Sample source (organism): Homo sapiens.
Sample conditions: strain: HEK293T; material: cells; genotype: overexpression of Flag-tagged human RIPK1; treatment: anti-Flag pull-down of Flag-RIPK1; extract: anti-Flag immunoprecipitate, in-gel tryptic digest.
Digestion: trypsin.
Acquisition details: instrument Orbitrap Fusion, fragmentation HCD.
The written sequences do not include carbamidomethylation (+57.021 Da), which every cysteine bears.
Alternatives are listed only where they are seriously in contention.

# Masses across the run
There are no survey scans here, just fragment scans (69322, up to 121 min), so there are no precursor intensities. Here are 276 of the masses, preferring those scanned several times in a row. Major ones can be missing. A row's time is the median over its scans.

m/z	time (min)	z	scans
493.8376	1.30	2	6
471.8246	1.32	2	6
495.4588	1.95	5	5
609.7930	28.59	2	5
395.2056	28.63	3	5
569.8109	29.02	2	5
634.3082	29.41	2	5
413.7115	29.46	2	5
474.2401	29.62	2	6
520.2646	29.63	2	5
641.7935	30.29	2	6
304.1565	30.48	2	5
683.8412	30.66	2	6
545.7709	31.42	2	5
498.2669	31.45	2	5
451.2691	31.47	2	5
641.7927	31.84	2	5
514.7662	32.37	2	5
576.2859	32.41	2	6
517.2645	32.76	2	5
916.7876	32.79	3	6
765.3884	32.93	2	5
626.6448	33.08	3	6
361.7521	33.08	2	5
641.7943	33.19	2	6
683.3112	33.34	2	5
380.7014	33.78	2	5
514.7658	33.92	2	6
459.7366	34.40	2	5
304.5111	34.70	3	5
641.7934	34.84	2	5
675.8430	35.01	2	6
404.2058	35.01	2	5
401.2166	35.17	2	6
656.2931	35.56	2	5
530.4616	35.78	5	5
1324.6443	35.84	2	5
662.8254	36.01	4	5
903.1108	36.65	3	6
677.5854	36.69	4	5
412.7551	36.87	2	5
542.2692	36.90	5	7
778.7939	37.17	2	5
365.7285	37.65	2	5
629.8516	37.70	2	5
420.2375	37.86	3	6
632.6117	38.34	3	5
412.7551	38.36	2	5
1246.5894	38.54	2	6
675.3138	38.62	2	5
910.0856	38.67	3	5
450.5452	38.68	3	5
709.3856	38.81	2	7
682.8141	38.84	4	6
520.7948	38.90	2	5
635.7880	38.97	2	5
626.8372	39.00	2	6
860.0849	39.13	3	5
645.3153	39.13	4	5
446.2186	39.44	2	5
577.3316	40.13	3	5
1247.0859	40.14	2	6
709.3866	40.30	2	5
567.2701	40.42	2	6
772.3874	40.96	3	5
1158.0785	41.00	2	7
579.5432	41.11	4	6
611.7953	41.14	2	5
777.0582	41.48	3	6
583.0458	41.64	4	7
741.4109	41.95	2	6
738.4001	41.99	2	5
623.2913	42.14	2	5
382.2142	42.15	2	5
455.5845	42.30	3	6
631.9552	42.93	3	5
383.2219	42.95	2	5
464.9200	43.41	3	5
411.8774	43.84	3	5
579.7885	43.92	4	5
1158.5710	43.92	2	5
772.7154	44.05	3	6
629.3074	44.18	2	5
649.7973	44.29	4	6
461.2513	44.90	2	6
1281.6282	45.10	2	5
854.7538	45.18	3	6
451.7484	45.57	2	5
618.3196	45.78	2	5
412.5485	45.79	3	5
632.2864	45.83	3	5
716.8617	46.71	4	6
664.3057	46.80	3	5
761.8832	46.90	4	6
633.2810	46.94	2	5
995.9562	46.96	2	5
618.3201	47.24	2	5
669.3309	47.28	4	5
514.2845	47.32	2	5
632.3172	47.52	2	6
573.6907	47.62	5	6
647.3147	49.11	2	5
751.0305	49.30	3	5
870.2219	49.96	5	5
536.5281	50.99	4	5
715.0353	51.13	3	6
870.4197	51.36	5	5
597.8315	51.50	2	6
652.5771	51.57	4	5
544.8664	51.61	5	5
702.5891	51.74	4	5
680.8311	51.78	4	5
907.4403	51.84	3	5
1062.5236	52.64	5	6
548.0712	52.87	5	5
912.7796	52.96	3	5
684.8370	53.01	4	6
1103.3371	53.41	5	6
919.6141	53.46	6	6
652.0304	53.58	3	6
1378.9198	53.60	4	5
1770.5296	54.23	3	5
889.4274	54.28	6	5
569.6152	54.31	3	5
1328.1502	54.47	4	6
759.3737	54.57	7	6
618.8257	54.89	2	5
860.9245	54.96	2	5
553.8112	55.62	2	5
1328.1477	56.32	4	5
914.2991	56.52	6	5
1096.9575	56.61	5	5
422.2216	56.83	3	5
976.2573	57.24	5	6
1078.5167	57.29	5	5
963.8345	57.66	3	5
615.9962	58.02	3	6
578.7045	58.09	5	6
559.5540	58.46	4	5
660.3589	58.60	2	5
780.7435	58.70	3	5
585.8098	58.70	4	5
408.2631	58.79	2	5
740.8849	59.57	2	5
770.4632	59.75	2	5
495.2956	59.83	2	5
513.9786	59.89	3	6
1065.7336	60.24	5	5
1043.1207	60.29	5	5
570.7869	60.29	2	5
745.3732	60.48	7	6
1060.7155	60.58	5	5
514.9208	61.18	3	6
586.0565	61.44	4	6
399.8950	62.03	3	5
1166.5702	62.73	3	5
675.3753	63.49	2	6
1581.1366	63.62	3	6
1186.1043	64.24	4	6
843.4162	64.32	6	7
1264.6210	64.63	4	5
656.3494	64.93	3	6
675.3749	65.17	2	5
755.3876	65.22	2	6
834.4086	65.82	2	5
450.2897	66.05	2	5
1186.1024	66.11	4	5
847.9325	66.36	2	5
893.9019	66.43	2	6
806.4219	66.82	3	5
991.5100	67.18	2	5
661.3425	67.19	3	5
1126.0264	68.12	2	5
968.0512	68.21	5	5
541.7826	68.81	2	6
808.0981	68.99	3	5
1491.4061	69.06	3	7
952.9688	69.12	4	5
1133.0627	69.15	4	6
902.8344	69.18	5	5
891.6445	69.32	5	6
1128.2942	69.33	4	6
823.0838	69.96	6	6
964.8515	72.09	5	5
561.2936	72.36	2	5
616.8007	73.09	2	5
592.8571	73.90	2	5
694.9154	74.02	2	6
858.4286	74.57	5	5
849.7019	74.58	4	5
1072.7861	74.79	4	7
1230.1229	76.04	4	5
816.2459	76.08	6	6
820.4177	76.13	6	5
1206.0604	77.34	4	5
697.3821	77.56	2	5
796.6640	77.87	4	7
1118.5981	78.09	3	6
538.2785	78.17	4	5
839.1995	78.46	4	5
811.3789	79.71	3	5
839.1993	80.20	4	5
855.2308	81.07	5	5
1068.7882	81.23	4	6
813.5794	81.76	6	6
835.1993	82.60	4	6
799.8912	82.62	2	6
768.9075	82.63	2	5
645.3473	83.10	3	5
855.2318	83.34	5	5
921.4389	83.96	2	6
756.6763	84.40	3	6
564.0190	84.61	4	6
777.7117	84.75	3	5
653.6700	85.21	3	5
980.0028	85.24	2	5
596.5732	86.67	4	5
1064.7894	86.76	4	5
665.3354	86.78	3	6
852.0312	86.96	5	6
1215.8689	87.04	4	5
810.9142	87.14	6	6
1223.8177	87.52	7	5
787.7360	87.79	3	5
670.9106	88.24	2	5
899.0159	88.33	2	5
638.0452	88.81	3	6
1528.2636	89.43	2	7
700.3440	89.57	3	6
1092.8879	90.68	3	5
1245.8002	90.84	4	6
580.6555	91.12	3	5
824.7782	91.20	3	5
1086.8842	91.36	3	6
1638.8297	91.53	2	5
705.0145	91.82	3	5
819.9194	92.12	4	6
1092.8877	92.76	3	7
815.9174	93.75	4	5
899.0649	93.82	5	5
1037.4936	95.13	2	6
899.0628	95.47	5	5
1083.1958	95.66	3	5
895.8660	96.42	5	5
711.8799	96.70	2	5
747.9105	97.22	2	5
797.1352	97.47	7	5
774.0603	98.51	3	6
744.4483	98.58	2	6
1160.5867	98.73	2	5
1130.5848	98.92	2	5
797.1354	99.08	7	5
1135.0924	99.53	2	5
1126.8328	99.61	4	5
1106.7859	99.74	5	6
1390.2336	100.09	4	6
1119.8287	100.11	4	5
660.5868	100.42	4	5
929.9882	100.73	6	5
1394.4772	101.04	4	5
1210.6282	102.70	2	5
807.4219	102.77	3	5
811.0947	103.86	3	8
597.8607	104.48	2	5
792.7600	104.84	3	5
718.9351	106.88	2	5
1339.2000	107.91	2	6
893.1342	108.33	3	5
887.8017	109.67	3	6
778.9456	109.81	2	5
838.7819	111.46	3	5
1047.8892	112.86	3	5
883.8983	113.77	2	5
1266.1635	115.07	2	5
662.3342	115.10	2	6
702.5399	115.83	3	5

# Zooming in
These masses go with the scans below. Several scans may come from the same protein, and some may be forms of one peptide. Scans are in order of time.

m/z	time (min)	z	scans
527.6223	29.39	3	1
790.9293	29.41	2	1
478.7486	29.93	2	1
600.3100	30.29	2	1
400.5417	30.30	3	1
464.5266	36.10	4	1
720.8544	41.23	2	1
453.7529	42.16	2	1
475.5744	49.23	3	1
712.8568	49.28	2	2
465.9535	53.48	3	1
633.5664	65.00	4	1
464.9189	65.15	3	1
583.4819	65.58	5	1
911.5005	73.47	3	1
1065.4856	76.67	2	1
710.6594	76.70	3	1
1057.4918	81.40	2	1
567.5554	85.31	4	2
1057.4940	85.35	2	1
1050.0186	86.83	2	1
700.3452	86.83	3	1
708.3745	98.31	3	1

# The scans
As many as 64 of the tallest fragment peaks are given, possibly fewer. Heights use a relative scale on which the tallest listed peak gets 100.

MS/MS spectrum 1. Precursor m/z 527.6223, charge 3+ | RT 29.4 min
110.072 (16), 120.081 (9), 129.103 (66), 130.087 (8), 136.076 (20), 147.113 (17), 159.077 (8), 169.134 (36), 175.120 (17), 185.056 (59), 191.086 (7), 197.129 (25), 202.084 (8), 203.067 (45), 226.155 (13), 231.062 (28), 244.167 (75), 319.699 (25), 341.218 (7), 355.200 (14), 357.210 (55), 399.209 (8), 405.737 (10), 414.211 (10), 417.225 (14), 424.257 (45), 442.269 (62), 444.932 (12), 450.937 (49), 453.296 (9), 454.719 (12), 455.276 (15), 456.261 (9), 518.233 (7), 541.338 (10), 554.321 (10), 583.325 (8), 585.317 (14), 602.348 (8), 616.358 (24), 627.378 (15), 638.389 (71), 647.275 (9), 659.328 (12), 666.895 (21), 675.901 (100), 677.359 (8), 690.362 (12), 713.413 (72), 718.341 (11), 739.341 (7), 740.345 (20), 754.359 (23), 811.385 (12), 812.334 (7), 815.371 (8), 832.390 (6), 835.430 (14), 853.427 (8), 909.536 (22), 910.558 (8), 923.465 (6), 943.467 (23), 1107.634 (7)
Candidate peptides:
- DDPYRPAKPVPTPK | 99%
Explained peaks:
  675.901 y12(2+)
  244.167 y2
  713.413 internal-PYRPAK
  638.389 y6
  129.103 y1-H2O
  442.269 y4
  450.937 y12(3+)
  203.067 a2
  424.257 y4-H2O
  169.134 internal-PV-CO
  231.062 b2
  319.699 y6(2+)
  197.129 internal-PV
  943.467 b8
  666.895 y12-H2O(2+)
  136.076 imm Y
  147.113 y1
  627.378 y11(2+)
  585.317 internal-PYRPA
  417.225 internal-PYR
  226.155 y2-H2O
  541.338 y5
  453.296 internal-RPAK
  647.275 b5
  815.371 b7
  130.087 y1-NH3

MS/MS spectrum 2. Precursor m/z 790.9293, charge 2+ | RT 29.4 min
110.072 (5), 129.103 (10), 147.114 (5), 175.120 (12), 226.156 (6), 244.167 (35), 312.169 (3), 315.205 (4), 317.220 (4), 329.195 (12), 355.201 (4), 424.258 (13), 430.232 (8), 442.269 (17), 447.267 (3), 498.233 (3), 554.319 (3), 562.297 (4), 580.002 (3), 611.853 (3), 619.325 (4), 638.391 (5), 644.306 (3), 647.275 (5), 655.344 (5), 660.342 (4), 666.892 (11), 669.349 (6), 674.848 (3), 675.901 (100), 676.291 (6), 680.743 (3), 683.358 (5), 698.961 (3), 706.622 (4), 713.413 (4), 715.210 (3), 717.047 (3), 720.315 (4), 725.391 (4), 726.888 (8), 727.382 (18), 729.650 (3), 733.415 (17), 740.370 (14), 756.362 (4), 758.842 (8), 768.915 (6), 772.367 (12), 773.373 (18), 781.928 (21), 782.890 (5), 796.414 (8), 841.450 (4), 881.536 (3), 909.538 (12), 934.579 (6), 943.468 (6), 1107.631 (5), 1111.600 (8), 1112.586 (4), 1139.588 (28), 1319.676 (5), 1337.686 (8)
The same neutral mass as scan 1, in a different charge state and at about the same time. Recurring here: that scan's b5, b8, y1, y2, y4, y6 and y12(2+).
Candidate peptides:
- DDPYRPAKPVPTPK | 99%
Explained peaks:
  675.901 y12(2+)
  244.167 y2
  1139.588 b10
  781.928 prec-H2O(2+)
  442.269 y4
  733.415 y13(2+)
  424.258 y4-H2O
  666.892 y12-H2O(2+)
  129.103 y1-H2O
  1111.600 a10
  1337.686 b12
  226.156 y2-H2O
  943.468 b8
  669.349 b12(2+)
  934.579 y9
  647.275 b5
  638.391 y6
  147.114 y1
  1319.676 b12-H2O
  713.413 internal-PYRPAK
  660.342 b12-H2O(2+)

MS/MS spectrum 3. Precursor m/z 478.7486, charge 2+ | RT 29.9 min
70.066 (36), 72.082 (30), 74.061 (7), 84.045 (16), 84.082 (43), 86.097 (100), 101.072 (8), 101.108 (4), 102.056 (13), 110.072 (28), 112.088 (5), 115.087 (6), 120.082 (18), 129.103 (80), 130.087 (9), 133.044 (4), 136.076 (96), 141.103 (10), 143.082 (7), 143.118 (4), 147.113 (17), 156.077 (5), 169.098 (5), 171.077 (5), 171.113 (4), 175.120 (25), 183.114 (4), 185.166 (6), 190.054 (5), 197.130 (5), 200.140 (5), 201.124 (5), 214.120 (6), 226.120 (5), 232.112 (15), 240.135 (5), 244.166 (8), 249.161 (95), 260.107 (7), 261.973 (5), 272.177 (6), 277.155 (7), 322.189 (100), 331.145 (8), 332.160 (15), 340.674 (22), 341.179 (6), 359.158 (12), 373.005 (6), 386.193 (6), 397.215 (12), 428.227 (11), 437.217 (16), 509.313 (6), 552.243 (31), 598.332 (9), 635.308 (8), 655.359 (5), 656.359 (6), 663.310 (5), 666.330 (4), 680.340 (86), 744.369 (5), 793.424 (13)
Candidate peptides:
- YIKDDFR | 99%
Explained peaks:
  86.097 imm L/I
  322.189 y2
  136.076 imm Y
  249.161 a2
  680.340 y5
  84.082 imm K-NH3
  552.243 y4
  175.120 y1
  340.674 y5(2+)
  120.082 imm F
  437.217 y3
  332.160 y5-NH3(2+)
  793.424 y6
  359.158 internal-KDD
  397.215 y6(2+)
  635.308 b5
  277.155 b2
  663.310 y5-NH3
  112.088 imm R-NH3
  101.108 imm K

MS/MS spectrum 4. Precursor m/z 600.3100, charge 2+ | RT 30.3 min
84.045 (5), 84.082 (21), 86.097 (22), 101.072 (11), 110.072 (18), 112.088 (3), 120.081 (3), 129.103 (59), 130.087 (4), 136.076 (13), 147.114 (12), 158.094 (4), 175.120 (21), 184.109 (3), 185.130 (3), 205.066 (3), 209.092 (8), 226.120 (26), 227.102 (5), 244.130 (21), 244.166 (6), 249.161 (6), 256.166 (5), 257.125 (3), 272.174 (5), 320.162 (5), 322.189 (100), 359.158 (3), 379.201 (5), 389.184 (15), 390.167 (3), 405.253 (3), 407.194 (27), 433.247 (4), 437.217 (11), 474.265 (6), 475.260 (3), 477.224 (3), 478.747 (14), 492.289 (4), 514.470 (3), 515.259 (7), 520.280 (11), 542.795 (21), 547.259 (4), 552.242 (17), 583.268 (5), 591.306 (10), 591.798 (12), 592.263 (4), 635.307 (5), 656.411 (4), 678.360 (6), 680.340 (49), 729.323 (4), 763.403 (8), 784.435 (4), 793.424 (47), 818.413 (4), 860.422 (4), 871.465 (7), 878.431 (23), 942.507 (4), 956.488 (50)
Compared with scan 3, this peptide measures about 243.12 Da heavier. The peaks in common include that scan's y1, y2, y3, y4, y5 and y6. Shifted by that mass: that scan's b2 to 520.280 (b4 here), b5 to 878.431 (b7 here).
Candidate peptides:
- DKYIKDDFR | 99%
Explained peaks:
  322.189 y2
  956.488 y7
  680.340 y5
  793.424 y6
  407.194 b3
  226.120 b2-H2O
  878.431 b7
  86.097 imm L/I
  542.795 y8(2+)
  84.082 imm K-NH3
  244.130 b2
  175.120 y1
  552.242 y4
  389.184 b3-H2O
  478.747 y7(2+)
  136.076 imm Y
  591.798 prec-NH3(2+)
  520.280 b4
  437.217 y3
  591.306 prec-H2O(2+)
  763.403 b6
  379.201 a3
  227.102 b2-NH3
  158.094 y1-NH3
  860.422 b7-H2O
  359.158 internal-KDD
  390.167 b3-NH3
  120.081 imm F
  405.253 internal-KYI
  112.088 imm R-NH3

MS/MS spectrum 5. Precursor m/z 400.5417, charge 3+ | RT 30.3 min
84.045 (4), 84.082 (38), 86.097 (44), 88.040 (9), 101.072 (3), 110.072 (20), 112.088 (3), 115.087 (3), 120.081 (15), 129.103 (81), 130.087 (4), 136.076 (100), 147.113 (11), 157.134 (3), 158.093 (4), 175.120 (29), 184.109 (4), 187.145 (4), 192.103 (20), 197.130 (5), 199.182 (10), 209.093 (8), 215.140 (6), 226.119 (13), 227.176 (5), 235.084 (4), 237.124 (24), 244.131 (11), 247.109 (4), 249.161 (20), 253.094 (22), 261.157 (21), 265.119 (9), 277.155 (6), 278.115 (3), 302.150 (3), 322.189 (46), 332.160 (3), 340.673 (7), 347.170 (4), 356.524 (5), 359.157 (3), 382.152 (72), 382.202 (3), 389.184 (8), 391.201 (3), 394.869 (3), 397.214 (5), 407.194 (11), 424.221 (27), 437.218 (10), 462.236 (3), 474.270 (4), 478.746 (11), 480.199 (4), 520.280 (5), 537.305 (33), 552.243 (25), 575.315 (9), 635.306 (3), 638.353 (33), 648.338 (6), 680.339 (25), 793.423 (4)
Same neutral mass as scan 4, at another charge and at about the same time. Recurring here: scan 4's b4, y1, y2, y3, y4, y5, y6 and y7(2+).
Candidate peptides:
- DKYIKDDFR | 99%
Explained peaks:
  136.076 imm Y
  322.189 y2
  86.097 imm L/I
  84.082 imm K-NH3
  175.120 y1
  680.339 y5
  552.243 y4
  249.161 internal-YI-CO
  120.081 imm F
  226.119 b2-H2O
  244.131 b2
  478.746 y7(2+)
  407.194 b3
  437.218 y3
  88.040 a1
  389.184 b3-H2O
  340.673 y5(2+)
  277.155 internal-YI
  397.214 y6(2+)
  520.280 b4
  793.423 y6
  158.093 y1-NH3
  112.088 imm R-NH3
  394.869 prec-NH3(3+)
  332.160 y5-NH3(2+)
  359.157 internal-KDD
  382.202 b6(2+)

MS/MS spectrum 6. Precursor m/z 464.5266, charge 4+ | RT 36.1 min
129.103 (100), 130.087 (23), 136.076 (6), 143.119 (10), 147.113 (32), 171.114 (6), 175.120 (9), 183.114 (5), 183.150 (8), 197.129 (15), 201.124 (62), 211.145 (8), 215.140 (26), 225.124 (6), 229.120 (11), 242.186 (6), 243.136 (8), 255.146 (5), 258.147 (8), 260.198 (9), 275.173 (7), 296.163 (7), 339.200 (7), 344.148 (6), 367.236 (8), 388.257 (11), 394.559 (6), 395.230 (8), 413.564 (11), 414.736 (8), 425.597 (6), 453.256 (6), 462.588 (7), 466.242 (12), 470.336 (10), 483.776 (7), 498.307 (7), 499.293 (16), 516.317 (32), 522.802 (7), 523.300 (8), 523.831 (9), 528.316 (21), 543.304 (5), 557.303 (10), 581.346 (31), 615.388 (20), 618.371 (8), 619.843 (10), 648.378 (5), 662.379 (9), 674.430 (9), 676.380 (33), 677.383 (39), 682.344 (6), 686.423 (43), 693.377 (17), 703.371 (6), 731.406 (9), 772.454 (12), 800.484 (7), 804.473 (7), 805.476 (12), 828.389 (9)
Candidate peptides:
- GSKPVRPPAPGHGFPLIK | 90%
Explained peaks:
  129.103 y1-H2O
  147.113 y1
  130.087 y1-NH3
  528.316 y15(3+)
  693.377 b14(2+)
  413.564 b13(3+)
  619.843 b13(2+)
  470.336 y4
  260.198 y2
  674.430 y6
  523.300 b11(2+) isotope
  522.802 b11(2+)
  462.588 b14(3+)
  394.559 b12(3+)
  242.186 y2-H2O
  255.146 b3-H2O
Further peaks fit a co-eluting peptide: DLDLKKPIYQR [z=3] - y1 175.120, b2 229.120, b3 344.148, y3 466.242, y5 676.380, y6 804.473

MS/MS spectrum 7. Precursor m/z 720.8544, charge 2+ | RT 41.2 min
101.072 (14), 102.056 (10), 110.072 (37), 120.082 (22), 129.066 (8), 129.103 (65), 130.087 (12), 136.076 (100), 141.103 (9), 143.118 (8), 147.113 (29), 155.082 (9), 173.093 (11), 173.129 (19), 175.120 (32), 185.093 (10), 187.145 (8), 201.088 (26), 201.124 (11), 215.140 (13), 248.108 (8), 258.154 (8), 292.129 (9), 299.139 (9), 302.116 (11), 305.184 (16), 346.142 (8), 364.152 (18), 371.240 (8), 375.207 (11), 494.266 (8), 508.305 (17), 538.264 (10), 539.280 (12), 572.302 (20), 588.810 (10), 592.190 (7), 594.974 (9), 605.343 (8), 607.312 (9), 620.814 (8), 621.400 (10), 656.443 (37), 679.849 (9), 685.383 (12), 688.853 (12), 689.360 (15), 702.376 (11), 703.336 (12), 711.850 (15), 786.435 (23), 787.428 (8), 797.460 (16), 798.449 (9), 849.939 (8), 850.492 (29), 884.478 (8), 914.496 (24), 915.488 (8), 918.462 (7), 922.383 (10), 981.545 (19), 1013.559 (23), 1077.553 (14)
Candidate peptides:
- EAYYQTLHLM(+15.99)R | 99%
Explained peaks:
  136.076 imm Y
  110.072 imm H
  175.120 y1
  850.492 y7-CH4SO
  201.088 b2
  914.496 y7
  786.435 y6
  1013.559 y8-CH4SO
  572.302 y4
  364.152 b3
  508.305 y4-CH4SO
  711.850 prec-H2O(2+)
  689.360 prec-CH4SO(2+) isotope
  1077.553 y8
  101.072 imm Q
  685.383 y5
  539.280 y8(2+)
  688.853 prec-CH4SO(2+)
  173.093 a2
  102.056 a1
  620.814 y9(2+)
  371.240 y3-CH4SO
  346.142 b3-H2O

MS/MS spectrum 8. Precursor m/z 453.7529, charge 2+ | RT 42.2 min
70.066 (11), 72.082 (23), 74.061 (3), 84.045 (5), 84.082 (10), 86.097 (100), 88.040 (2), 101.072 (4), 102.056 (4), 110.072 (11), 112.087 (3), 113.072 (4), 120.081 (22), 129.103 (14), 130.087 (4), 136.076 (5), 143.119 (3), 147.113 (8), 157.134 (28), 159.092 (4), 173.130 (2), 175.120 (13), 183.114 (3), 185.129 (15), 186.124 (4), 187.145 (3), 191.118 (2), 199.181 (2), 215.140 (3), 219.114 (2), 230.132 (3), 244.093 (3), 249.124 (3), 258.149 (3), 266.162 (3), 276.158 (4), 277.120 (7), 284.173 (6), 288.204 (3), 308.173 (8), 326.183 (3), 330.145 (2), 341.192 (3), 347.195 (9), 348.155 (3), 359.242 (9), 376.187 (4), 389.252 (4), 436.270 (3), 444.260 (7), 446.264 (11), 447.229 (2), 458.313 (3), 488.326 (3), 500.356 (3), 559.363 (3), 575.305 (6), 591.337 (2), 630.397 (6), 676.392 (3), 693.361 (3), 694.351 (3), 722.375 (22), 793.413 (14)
Candidate peptides:
- LAFEVAEK | 99%
Explained peaks:
  86.097 imm L/I
  157.134 a2
  72.082 imm V
  722.375 y6
  120.081 imm F
  185.129 b2
  793.413 y7
  129.103 y1-H2O
  446.264 y4
  84.082 imm K-NH3
  347.195 y3
  147.113 y1
  277.120 internal-FE
  575.305 y5
  84.045 imm E-H2O
  102.056 imm E
  276.158 y2
  376.187 internal-FEV
  130.087 y1-NH3
  258.149 y2-H2O
  249.124 internal-FE-CO
  348.155 internal-AFE
  330.145 internal-AFE-H2O
  191.118 internal-AF-CO
  447.229 internal-AFEV
  219.114 internal-AF

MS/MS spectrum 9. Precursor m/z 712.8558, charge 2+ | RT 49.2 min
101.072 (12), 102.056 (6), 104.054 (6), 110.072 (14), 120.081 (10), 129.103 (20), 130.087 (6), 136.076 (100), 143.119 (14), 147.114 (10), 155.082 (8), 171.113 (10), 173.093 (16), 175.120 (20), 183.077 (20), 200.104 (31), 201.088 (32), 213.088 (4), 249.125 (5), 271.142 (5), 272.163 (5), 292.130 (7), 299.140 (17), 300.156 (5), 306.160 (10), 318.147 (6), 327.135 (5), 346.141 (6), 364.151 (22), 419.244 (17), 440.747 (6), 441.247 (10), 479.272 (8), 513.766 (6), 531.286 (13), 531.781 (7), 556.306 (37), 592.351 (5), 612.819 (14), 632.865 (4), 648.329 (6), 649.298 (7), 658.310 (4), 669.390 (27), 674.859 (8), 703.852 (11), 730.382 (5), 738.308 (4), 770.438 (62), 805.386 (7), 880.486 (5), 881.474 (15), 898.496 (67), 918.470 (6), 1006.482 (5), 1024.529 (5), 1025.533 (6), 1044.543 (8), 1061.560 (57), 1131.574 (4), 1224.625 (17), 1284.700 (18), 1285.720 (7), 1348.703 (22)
Against scan 7, this peptide measures about 16.00 Da lighter. The peaks in common include that scan's b2, b3 and y1. Shifted by that mass: scan 7's y4 to 556.306, y5 to 669.390, y6 to 770.438, y7 to 898.496, y8 to 1061.560.
Candidate peptides:
- EAYYQTLHLMR | 99%
Explained peaks:
  136.076 imm Y
  898.496 y7
  770.438 y6
  1061.560 y8
  556.306 y4
  201.088 b2
  669.390 y5
  364.151 b3
  175.120 y1
  183.077 b2-H2O
  419.244 y3
  1224.625 y9
  299.140 internal-YY-CO
  173.093 a2
  881.474 y7-NH3
  612.819 y9(2+)
  110.072 imm H
  531.286 y8(2+)
  101.072 imm Q
  703.852 prec-H2O(2+)
  306.160 y2
  1044.543 y8-NH3
  292.130 internal-YQ
  346.141 b3-H2O
  104.054 imm M
  102.056 a1
  440.747 y7-H2O(2+)
  648.329 y10(2+)
  327.135 internal-YY
  880.486 y7-H2O
  738.308 b6-H2O

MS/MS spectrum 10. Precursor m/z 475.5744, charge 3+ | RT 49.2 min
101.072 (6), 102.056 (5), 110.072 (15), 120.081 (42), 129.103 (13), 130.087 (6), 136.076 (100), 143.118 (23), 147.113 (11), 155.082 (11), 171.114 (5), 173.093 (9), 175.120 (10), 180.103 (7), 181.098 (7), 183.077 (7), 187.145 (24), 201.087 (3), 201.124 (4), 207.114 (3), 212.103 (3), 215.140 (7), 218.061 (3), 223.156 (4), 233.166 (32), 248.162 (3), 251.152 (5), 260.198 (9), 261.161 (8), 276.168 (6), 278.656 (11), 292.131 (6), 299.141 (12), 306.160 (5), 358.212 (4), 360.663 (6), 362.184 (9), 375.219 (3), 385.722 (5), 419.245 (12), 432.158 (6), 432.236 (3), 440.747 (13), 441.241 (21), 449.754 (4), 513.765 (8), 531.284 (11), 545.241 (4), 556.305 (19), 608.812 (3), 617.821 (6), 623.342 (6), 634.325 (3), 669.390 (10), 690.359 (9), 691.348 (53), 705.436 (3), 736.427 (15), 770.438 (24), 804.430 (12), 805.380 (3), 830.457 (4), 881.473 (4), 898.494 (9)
The same neutral mass as scan 9, in a different charge state and at about the same time. The peaks in common include scan 9's y1, y2, y3, y4, y5, y6, y7 and y8(2+).
Candidate peptides:
- EAYYQTLHLMR | 99%
Explained peaks:
  136.076 imm Y
  187.145 internal-TL-CO
  770.438 y6
  441.241 y7-NH3(2+)
  556.305 y4
  110.072 imm H
  440.747 y7-H2O(2+)
  419.245 y3
  278.656 y4(2+)
  531.284 y8(2+)
  669.390 y5
  175.120 y1
  898.494 y7
  173.093 a2
  215.140 internal-TL
  183.077 b2-H2O
  292.131 internal-YQ
  101.072 imm Q
  102.056 a1
  385.722 y6(2+)
  251.152 internal-LH
  306.160 y2
  223.156 internal-LH-CO
  881.473 y7-NH3
  449.754 y7(2+)
  201.087 b2

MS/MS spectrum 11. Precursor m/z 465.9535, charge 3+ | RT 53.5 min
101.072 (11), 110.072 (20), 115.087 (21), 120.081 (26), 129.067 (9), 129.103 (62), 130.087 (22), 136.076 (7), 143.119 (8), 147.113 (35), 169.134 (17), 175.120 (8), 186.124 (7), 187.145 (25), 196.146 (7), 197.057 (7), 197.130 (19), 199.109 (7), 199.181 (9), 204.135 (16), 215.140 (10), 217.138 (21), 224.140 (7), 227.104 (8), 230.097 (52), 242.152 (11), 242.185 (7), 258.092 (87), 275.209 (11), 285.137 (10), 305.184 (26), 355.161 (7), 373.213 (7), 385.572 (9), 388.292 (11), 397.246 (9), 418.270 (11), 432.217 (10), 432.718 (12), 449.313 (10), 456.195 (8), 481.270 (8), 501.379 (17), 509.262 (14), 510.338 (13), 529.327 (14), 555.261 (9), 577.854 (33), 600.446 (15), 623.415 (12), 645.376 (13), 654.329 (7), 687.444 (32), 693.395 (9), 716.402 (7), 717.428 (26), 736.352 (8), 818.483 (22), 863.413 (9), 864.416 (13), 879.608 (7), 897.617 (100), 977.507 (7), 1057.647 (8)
Candidate peptides:
- AGIPCPTVVLLKK | 99%
Explained peaks:
  897.617 y8
  129.103 y1-H2O
  147.113 y1
  577.854 y10(2+)
  130.087 y1-NH3
  501.379 y4
  600.446 y5
  529.327 y9(2+)
  623.415 internal-PTVVLL
  388.292 y3
  242.152 b3
  101.072 a2
  275.209 y2
  449.313 y8(2+)
  397.246 internal-PTVV
  385.572 y10(3+)
  129.067 b2
  555.261 internal-PCPTV
  1057.647 y9
  456.195 internal-PCPT
  224.140 b3-H2O
  654.329 internal-PCPTVV
  879.608 y8-H2O

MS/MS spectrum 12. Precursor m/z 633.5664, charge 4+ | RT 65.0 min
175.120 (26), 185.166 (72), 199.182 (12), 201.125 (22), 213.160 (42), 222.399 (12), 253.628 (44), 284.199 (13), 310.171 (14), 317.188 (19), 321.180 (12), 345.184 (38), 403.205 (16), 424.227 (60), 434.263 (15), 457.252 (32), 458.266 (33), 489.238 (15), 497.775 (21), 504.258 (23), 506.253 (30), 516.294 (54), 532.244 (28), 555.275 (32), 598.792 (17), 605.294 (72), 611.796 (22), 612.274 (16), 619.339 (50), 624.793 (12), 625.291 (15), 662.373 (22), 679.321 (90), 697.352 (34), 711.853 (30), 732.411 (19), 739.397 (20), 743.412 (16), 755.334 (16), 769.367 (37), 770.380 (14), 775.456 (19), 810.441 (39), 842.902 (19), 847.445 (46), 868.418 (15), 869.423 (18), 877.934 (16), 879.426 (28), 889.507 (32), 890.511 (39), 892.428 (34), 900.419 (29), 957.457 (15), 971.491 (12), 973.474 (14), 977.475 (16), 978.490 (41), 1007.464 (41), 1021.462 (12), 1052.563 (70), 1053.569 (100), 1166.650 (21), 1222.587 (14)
Candidate peptides:
- HRPDLLDFDSLSKDNVFENNR | 99%
Explained peaks:
  679.321 y5
  424.227 b7(2+)
  619.339 b5
  847.445 b7
  253.628 b4(2+)
  1007.464 y8
  769.367 y13(2+)
  892.428 y7
  555.275 b9(2+)
  506.253 b4
  711.853 y12(2+)
  900.419 y15(2+)
  532.244 y4
  175.120 y1
  611.796 y10(2+)
  842.902 y14(2+)
  732.411 b6
  598.792 b10(2+)
  403.205 y3
  868.418 b15-H2O(2+)
  1222.587 y10
  310.171 b5(2+)
Further peaks fit a co-eluting peptide: VLYNLEVLSSK [z=2] - b2 213.160, y3 321.180, y4 434.263, y6 662.373, y7 775.456, y8 889.507, y9 1052.563

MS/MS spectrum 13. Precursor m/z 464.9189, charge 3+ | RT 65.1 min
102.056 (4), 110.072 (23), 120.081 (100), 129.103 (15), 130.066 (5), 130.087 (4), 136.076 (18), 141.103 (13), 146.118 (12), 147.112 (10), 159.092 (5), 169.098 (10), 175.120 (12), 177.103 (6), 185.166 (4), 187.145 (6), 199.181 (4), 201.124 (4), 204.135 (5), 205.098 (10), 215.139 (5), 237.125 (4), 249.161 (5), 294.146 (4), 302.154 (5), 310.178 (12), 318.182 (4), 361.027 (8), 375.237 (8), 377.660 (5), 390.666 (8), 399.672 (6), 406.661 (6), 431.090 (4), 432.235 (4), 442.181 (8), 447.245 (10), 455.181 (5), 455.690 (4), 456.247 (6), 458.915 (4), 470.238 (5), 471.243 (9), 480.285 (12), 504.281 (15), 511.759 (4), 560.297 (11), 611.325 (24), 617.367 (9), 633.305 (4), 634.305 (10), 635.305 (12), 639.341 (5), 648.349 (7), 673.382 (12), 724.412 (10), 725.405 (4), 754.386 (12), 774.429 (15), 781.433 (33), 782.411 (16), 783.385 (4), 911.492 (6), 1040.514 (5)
Candidate peptides:
- PAAIEHTIQWAR | 99%
Explained peaks:
  110.072 imm H
  774.429 y6
  141.103 a2
  175.120 y1
  673.382 y5
  560.297 y4
  169.098 b2
  447.245 y7-H2O(2+)
  648.349 y11(2+)
  911.492 y7
  456.247 y7(2+)
  159.092 imm W
  639.341 y11-H2O(2+)
  458.915 prec-H2O(3+)
  432.235 y3
  102.056 imm E
  511.759 y8-H2O(2+)

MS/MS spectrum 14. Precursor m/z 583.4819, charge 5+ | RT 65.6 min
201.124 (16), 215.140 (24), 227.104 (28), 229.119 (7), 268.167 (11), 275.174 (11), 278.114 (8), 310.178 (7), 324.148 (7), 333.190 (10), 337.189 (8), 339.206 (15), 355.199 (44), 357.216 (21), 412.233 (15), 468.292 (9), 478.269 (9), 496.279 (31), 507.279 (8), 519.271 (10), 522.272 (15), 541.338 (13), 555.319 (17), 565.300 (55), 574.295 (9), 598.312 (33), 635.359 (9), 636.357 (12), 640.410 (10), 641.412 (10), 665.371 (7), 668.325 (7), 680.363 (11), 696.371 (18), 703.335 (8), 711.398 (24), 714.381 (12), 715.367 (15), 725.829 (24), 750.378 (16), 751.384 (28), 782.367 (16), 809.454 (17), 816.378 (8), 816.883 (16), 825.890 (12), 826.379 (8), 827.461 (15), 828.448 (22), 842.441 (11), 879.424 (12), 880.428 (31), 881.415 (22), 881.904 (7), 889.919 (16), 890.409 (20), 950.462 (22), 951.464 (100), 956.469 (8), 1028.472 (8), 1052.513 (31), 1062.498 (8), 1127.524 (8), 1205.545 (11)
Candidate peptides:
- QLYHECTLVHAD(-18.01)LSEYNM(+15.99)LWHAGK | 15%
- QLYHECTLVHADLS(-18.01)EYNM(+15.99)LWHAGK | 10%
- QLYHECTLVHADLSE(-18.01)YNM(+15.99)LWHAGK | 10%
Positional isomers that this scan does not fully resolve.
Explained peaks (first sequence):
  598.312 y5
  711.398 y6
  816.883 y14(2+)
  889.919 b15(2+)
  412.233 y4
  275.174 y3
  1028.472 b17(2+)
  1127.524 b9-NH3

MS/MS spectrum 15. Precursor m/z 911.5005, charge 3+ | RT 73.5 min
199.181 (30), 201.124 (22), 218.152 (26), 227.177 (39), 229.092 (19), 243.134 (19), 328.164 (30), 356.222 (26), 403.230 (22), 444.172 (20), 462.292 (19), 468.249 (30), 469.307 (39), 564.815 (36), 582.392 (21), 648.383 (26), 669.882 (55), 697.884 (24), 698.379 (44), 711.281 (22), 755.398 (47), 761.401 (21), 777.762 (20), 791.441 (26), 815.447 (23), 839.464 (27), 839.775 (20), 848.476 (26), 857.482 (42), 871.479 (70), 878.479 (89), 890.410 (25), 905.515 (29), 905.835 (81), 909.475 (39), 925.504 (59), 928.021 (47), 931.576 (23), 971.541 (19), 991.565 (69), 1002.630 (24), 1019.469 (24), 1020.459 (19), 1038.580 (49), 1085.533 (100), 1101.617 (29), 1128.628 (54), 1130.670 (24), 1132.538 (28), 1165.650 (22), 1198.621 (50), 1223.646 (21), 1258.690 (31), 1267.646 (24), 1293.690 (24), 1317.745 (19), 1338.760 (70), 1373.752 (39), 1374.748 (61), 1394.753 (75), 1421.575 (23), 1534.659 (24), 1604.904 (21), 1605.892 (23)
Candidate peptides:
- RPPSPIKFDLNEPLHLSFLQNAAK | 90%
Explained peaks:
  878.479 y8
  905.835 prec-NH3(3+)
  1394.753 b12
  1338.760 y12
  871.479 b15(2+)
  991.565 y9
  669.882 y12(2+)
  1128.628 y10
  1038.580 b9
  928.021 b16(2+)
  564.815 y10(2+)
  1101.617 b19(2+)
  905.515 prec-H2O(3+)
  839.464 y15-NH3(2+)
  218.152 y2
  648.383 b6
  791.441 y7
  697.884 b12(2+)
  1293.690 b23(2+)
  1165.650 b20(2+)
  403.230 y4
  201.124 y2-NH3
  1604.904 b14
  971.541 b17(2+)
Further peaks fit a co-eluting peptide: ADQELM(+15.99)TYSHDNIICGITSVSFSK [z=3] - y4 468.249, y7 755.398, y9 925.504, y10 1085.533, y11 1198.621, b12 1421.575, b13 1534.659

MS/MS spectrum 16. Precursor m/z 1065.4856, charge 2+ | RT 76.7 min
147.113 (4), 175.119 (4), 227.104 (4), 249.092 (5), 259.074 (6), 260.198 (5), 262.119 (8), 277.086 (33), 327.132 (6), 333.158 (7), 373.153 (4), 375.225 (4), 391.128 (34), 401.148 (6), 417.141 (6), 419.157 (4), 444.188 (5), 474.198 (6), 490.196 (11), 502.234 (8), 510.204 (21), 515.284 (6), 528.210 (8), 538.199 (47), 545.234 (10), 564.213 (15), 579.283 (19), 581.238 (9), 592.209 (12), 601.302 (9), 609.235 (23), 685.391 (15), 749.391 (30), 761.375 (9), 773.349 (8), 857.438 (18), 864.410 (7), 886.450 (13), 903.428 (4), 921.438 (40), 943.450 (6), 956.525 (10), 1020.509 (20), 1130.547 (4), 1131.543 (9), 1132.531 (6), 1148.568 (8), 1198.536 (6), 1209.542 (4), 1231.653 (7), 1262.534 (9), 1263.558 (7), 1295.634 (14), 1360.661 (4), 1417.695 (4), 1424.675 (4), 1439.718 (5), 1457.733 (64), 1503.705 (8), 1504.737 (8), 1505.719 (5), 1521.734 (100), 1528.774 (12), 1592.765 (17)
Candidate peptides:
- M(+15.99)ENFAPEFQVGDGIGM(+15.99)DLK | 99%
Explained peaks:
  1521.734 y14
  1457.733 y14-CH4SO
  538.199 b4
  921.438 y9
  391.128 b3
  277.086 b2
  749.391 y7
  609.235 b5
  510.204 a4
  1020.509 y10
  579.283 y5
  857.438 y9-CH4SO
  1592.765 y15
  685.391 y7-CH4SO
  1295.634 y12
  1528.774 y15-CH4SO
  592.209 b5-NH3
  545.234 b5-CH4SO
  581.238 a5
  601.302 internal-PEFQV
  1131.543 y11-NH3
  761.375 y14(2+)
  502.234 internal-PEFQ
  1503.705 y14-H2O
  1148.568 y11
  262.119 internal-NF
  864.410 y8
  333.158 internal-NFA
  259.074 b2-H2O
  515.284 y5-CH4SO
  474.198 b4-CH4SO
  327.132 b3-CH4SO
  260.198 y2
  249.092 a2
  1130.547 y11-H2O
  147.113 y1
  227.104 internal-PE
  1424.675 y13
  1209.542 b10
  903.428 y9-H2O
  375.225 y3

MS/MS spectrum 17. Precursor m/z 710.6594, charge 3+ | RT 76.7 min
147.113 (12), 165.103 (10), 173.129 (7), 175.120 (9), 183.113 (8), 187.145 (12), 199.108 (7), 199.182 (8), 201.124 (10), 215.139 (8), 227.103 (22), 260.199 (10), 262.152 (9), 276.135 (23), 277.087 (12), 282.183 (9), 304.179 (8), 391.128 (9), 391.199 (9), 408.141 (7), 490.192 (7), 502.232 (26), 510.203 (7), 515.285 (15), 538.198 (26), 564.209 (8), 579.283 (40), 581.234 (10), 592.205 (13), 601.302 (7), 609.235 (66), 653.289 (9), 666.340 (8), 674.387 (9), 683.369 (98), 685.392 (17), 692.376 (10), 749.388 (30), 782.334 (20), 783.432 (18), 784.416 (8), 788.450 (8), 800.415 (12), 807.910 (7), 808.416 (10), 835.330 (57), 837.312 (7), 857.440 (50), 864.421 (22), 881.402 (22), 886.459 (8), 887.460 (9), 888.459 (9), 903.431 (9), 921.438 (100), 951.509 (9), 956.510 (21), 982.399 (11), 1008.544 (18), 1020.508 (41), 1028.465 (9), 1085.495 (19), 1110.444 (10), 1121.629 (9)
The same neutral mass as scan 16, in a different charge state and at about the same time. The peaks in common include that scan's b5, y1, y2, y5, y7, y8, y9 and y10.
Candidate peptides:
- M(+15.99)ENFAPEFQVGDGIGM(+15.99)DLK | 99%
Explained peaks:
  921.438 y9
  609.235 b5
  835.330 b7
  857.440 y9-CH4SO
  1020.508 y10
  579.283 y5
  749.388 y7
  538.198 b4
  502.232 internal-PEFQ
  276.135 internal-FQ
  227.103 internal-PE
  864.421 y8
  956.510 y10-CH4SO
  685.392 y7-CH4SO
  515.285 y5-CH4SO
  592.205 b5-NH3
  147.113 y1
  277.087 b2
  800.415 y8-CH4SO
  982.399 b8
  260.199 y2
  391.128 b3
  903.431 y9-H2O
  199.108 internal-PE-CO
  510.203 a4
  601.302 internal-PEFQV

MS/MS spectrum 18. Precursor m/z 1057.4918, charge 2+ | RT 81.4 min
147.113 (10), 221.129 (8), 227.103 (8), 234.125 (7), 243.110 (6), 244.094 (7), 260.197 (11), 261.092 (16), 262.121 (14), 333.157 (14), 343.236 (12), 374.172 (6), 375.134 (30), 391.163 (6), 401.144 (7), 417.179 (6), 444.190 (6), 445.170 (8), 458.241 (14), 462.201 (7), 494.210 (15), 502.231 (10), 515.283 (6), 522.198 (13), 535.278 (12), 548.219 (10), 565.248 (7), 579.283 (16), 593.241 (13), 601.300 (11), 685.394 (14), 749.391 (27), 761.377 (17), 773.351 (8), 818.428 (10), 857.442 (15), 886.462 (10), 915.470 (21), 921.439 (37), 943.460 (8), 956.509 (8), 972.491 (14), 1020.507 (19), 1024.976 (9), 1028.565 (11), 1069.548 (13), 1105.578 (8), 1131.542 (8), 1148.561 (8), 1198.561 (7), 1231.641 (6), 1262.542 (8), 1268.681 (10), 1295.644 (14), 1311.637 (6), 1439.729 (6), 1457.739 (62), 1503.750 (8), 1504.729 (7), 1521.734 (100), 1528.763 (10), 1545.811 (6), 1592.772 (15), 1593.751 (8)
Against scan 17, the neutral mass is about 15.99 Da lighter. Recurring here: scan 17's y1, y2, y5, y7, y9 and y10. Shifted by that mass: that scan's b2 to 261.092, b3 to 375.134, b4 to 522.198, b5 to 593.241.
Candidate peptides:
- MENFAPEFQVGDGIGM(+15.99)DLK | 99%
Explained peaks:
  1521.734 y14
  1457.739 y14-CH4SO
  921.439 y9
  375.134 b3
  749.391 y7
  1020.507 y10
  761.377 y14(2+)
  261.092 b2
  579.283 y5
  1592.772 y15
  494.210 a4
  857.442 y9-CH4SO
  262.121 internal-NF
  333.157 internal-NFA
  1295.644 y12
  685.394 y7-CH4SO
  593.241 b5
  522.198 b4
  601.300 internal-PEFQV
  260.197 y2
  147.113 y1
  502.231 internal-PEFQ
  1528.763 y15-CH4SO
  1148.561 y11
  1131.542 y11-NH3
  227.103 internal-PE
  956.509 y10-CH4SO
  565.248 a5
  462.201 internal-ENFA
  234.125 internal-NF-CO
  244.094 internal-EN
  1231.641 y12-CH4SO
  391.163 internal-ENF
  374.172 internal-PEF
  515.283 y5-CH4SO

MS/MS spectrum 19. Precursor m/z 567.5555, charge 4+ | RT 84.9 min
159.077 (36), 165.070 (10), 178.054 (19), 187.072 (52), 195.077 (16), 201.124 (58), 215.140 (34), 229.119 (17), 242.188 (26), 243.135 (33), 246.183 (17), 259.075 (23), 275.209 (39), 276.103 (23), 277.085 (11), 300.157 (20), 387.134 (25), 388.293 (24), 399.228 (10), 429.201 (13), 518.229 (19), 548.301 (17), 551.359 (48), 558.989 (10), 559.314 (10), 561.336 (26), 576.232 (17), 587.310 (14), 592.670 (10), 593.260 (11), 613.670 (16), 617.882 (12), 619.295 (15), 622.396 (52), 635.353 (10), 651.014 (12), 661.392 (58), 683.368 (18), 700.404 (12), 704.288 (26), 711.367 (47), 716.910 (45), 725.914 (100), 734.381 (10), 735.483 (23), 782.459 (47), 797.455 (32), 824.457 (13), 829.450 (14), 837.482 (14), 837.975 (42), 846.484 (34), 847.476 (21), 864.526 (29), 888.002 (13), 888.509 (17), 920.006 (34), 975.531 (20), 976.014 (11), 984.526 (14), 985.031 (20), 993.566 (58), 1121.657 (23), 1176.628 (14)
Candidate peptides:
- ADLEM(+15.99)QIESLKEELAYLKK | 99%
Explained peaks:
  725.914 y12(2+)
  661.392 y11(2+)
  201.124 internal-SL
  993.566 y8
  622.396 y5
  187.072 b2
  551.359 y4
  782.459 y13(2+)
  716.910 y12-H2O(2+)
  837.975 y14-NH3(2+)
  275.209 y2
  159.077 a2
  215.140 internal-LE-CO
  920.006 y15(2+)
  846.484 y14(2+)
  243.135 internal-LE
  864.526 y7
  704.288 b6
  561.336 y9(2+)
  242.188 internal-LK
  388.293 y3
  735.483 y6
  259.075 internal-EM(+15.99)-H2O
  276.103 internal-M(+15.99)Q
  1121.657 y9
  300.157 b3
  975.531 y16-H2O(2+)
  985.031 y16(2+) isotope
  518.229 internal-LEM(+15.99)Q
  888.509 y15-CH4SO(2+) isotope
  576.232 b5
  229.119 internal-DL
  613.670 y15(3+)
  984.526 y16(2+)
  837.482 y14-H2O(2+)
  888.002 y15-CH4SO(2+)
  429.201 b4
  617.882 y10(2+)
  277.085 internal-EM(+15.99)
  976.014 y16-NH3(2+)

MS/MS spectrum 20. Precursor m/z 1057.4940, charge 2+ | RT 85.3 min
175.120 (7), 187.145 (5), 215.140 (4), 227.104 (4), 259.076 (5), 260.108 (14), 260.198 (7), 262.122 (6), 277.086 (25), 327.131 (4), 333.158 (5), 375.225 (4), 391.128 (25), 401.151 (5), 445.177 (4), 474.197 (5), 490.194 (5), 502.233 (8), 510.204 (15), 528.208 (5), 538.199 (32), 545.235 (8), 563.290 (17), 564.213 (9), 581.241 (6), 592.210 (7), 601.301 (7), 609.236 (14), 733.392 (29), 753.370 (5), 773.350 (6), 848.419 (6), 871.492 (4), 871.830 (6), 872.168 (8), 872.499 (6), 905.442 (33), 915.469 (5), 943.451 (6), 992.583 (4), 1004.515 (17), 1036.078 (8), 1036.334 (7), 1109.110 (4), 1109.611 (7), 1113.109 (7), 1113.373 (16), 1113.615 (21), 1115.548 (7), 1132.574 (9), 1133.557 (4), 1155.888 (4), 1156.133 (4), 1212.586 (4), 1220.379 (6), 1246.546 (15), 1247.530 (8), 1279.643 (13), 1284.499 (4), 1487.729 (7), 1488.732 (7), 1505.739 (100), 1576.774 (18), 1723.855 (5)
Compared with scan 17, the neutral mass is about 15.98 Da lighter. Shared peaks include scan 17's b2, b3, b4, b5 and y2. Moved by the same mass: that scan's y5 to 563.290, y7 to 733.392, y8 to 848.419, y9 to 905.442, y10 to 1004.515.
Candidate peptides:
- M(+15.99)ENFAPEFQVGDGIGMDLK | 99%
Explained peaks:
  1505.739 y14
  905.442 y9
  538.199 b4
  733.392 y7
  391.128 b3
  277.086 b2
  1576.774 y15
  1004.515 y10
  563.290 y5
  510.204 a4
  609.236 b5
  1279.643 y12
  1132.574 y11
  502.233 internal-PEFQ
  545.235 b5-CH4SO
  1115.548 y11-NH3
  260.198 y2
  601.301 internal-PEFQV
  1488.732 y14-H2O isotope
  1487.729 y14-H2O
  592.210 b5-NH3
  581.241 a5
  848.419 y8
  262.122 internal-NF
  474.197 b4-CH4SO
  1723.855 y16
  333.158 internal-NFA
  259.076 b2-H2O
  753.370 y14(2+)
  227.104 internal-PE
  375.225 y3
  327.131 b3-CH4SO

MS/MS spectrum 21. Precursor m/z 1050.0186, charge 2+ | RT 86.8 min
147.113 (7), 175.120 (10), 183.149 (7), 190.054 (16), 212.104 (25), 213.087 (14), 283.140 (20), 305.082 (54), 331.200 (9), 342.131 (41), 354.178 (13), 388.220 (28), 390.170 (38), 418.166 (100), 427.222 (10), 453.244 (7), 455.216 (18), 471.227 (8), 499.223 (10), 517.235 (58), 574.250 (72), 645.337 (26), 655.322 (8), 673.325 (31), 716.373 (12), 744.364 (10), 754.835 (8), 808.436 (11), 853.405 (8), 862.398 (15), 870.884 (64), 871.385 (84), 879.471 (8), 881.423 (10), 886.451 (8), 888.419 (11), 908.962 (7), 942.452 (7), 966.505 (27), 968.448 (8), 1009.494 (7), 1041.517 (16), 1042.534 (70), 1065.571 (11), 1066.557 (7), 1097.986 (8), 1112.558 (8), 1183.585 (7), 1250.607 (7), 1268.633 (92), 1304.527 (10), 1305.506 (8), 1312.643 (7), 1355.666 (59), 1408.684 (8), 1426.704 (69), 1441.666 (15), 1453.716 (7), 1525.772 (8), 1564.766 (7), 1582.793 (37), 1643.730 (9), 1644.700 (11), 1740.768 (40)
Candidate peptides:
- (+42.01)-M(+15.99)DLVGVASPEPGTAAAWGPSK | 99%
Explained peaks:
  418.166 b3
  1268.633 y13
  1042.534 y11
  1426.704 y15
  1355.666 y14
  517.235 b4
  305.082 b2
  390.170 a3
  1582.793 y17
  673.325 b6
  388.220 y4
  645.337 y6
  190.054 b1
  716.373 y7
  499.223 b4-H2O
  744.364 b7
  331.200 y3
  1408.684 y15-H2O
  1525.772 y16
  147.113 y1

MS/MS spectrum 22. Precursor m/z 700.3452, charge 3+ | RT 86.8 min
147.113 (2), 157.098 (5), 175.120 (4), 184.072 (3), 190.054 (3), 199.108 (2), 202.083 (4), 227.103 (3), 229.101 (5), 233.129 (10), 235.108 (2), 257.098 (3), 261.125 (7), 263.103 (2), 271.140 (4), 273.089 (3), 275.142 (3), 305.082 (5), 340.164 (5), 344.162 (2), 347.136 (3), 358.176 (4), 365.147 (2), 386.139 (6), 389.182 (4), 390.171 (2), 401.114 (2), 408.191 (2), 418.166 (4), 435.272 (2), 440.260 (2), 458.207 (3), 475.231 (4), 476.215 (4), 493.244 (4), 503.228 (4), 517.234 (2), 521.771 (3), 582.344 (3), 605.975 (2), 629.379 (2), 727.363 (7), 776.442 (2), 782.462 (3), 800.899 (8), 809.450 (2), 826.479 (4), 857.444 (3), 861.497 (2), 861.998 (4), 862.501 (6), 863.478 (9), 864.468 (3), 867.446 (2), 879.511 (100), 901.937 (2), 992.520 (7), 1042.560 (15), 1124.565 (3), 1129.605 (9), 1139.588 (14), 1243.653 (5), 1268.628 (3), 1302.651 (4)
The same neutral mass as scan 21, at another charge and at about the same time. Shared peaks include that scan's b1, b2, b3, b4, y1 and y13.
Candidate peptides:
- (+42.01)-M(+15.99)DLVGVASPEPGTAAAWGPSK | 90%
Explained peaks:
  305.082 b2
  157.098 y3-H2O(2+)
  418.166 b3
  521.771 y11(2+)
  1268.628 y13
  190.054 b1
  147.113 y1
  390.171 a3
  517.234 b4
Further peaks fit a co-eluting peptide: GVNSYPSLFIFR [z=2] - y1 175.120, b3 271.140, b4 358.176, y3 435.272, y4 582.344, y6 782.462, y7 879.511, y9 1129.605, y10 1243.653

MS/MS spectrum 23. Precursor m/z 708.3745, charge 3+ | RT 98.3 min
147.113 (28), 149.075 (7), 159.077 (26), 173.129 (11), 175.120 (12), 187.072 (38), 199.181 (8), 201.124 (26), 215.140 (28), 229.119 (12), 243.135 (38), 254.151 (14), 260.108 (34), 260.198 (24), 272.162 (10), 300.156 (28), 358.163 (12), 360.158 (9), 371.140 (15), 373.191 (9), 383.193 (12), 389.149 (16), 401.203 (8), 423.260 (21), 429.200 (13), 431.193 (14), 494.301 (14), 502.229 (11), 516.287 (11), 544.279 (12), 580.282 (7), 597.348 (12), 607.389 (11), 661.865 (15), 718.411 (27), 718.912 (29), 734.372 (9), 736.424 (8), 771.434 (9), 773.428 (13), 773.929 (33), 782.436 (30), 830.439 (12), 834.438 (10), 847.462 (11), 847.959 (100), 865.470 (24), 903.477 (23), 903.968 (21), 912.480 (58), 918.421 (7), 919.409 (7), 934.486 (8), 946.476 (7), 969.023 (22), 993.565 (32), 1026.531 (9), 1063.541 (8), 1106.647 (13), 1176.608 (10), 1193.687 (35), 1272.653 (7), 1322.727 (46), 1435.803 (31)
Compared with scan 19, this peptide measures about 144.09 Da lighter. Shared peaks include that scan's b2, b3 and b4. Shifted by that mass, divided by the ion's charge: that scan's y15(2+) to 847.959 (y14(2+) here), y16(2+) to 912.480 (y15(2+) here).
Candidate peptides:
- ADLEMQIESLKEELAYLK | 99%
Explained peaks:
  847.959 y14(2+)
  912.480 y15(2+)
  1322.727 y11
  187.072 b2
  243.135 internal-LE
  1193.687 y10
  260.108 internal-MQ
  773.929 y13-NH3(2+)
  993.565 y8
  1435.803 y12
  782.436 y13(2+)
  718.912 y12(2+) isotope
  147.113 y1
  300.156 b3
  215.140 internal-LE-CO
  718.411 y12(2+)
  159.077 a2
  201.124 internal-SL
  865.470 y7
  260.198 y2
  903.477 y15-H2O(2+)
  969.023 y16(2+)
  423.260 y3
  903.968 y15-NH3(2+)
  389.149 internal-EMQ
  371.140 internal-EMQ-H2O
  661.865 y11(2+)
  494.301 y4
  429.200 b4
  773.428 y13-H2O(2+)
  1106.647 y9
  229.119 internal-DL
  358.163 internal-DLE
  597.348 y10(2+)
  173.129 internal-SL-CO
  847.462 y7-H2O
  607.389 y5
  272.162 a3
  373.191 internal-MQI
  1026.531 y17(2+)
  401.203 a4
  736.424 y6

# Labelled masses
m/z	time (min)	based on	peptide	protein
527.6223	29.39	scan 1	DDPYRPAKPVPTPK	RIOK3
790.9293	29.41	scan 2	DDPYRPAKPVPTPK	RIOK3
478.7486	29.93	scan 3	YIKDDFR	RIOK3
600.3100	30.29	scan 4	DKYIKDDFR	RIOK3
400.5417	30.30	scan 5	DKYIKDDFR	RIOK3
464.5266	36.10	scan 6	GSKPVRPPAPGHGFPLIK	MICALL1
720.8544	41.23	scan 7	EAYYQTLHLM(+15.99)R	RIOK3
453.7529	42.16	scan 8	LAFEVAEK	MICALL1
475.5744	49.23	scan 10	EAYYQTLHLMR	RIOK3
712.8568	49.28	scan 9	EAYYQTLHLMR	RIOK3
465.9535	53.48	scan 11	AGIPCPTVVLLKK	RIOK3
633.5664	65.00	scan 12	HRPDLLDFDSLSKDNVFENNR	MICALL1
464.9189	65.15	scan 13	PAAIEHTIQWAR	UBA6
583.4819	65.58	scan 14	QLYHECTLVHAD(-18.01)LSEYNM(+15.99)LWHAGK (only a guess)	RIOK3, if the peptide is right
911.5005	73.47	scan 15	RPPSPIKFDLNEPLHLSFLQNAAK	UBA6
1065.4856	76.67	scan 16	M(+15.99)ENFAPEFQVGDGIGM(+15.99)DLK	RIOK3
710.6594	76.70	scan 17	M(+15.99)ENFAPEFQVGDGIGM(+15.99)DLK	RIOK3
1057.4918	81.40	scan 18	MENFAPEFQVGDGIGM(+15.99)DLK	RIOK3
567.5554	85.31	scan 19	ADLEM(+15.99)QIESLKEELAYLKK	KRT14 (or a close relative), a contaminant
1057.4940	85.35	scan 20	M(+15.99)ENFAPEFQVGDGIGMDLK	RIOK3
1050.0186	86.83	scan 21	(+42.01)-M(+15.99)DLVGVASPEPGTAAAWGPSK	RIOK3
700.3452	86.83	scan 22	(+42.01)-M(+15.99)DLVGVASPEPGTAAAWGPSK	RIOK3
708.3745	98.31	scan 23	ADLEMQIESLKEELAYLK	KRT14 (or a close relative), a contaminant

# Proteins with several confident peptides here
- Scans 1, 2, 3, 4, 5, 7, 9, 10, 11, 16, 17, 18, 20, 21 and 22: 7 peptides of Serine/threonine-protein kinase RIO3 (RIOK3, O14730). These scans cover residues 1-21, 139-152, 179-197, 303-311, 342-354 and 384-394 of its 519 residues. Scan 14 may belong here too.
- Scans 6, 8 and 12: 3 peptides of MICAL-like protein 1 (MICALL1, Q8N3F8). These scans cover residues 44-72 and 653-670 of its 863 residues.
- Scans 13 and 15: 2 peptides of Ubiquitin-like modifier-activating enzyme 6 (UBA6, A0AVT1). These scans cover residues 631-642 and 740-763 of its 1052 residues.
- Scans 19 and 23: 2 peptides of Keratin, type I cytoskeletal 14 (KRT14, P02533), a common contaminant. These scans cover residues 233-251 of its 472 residues.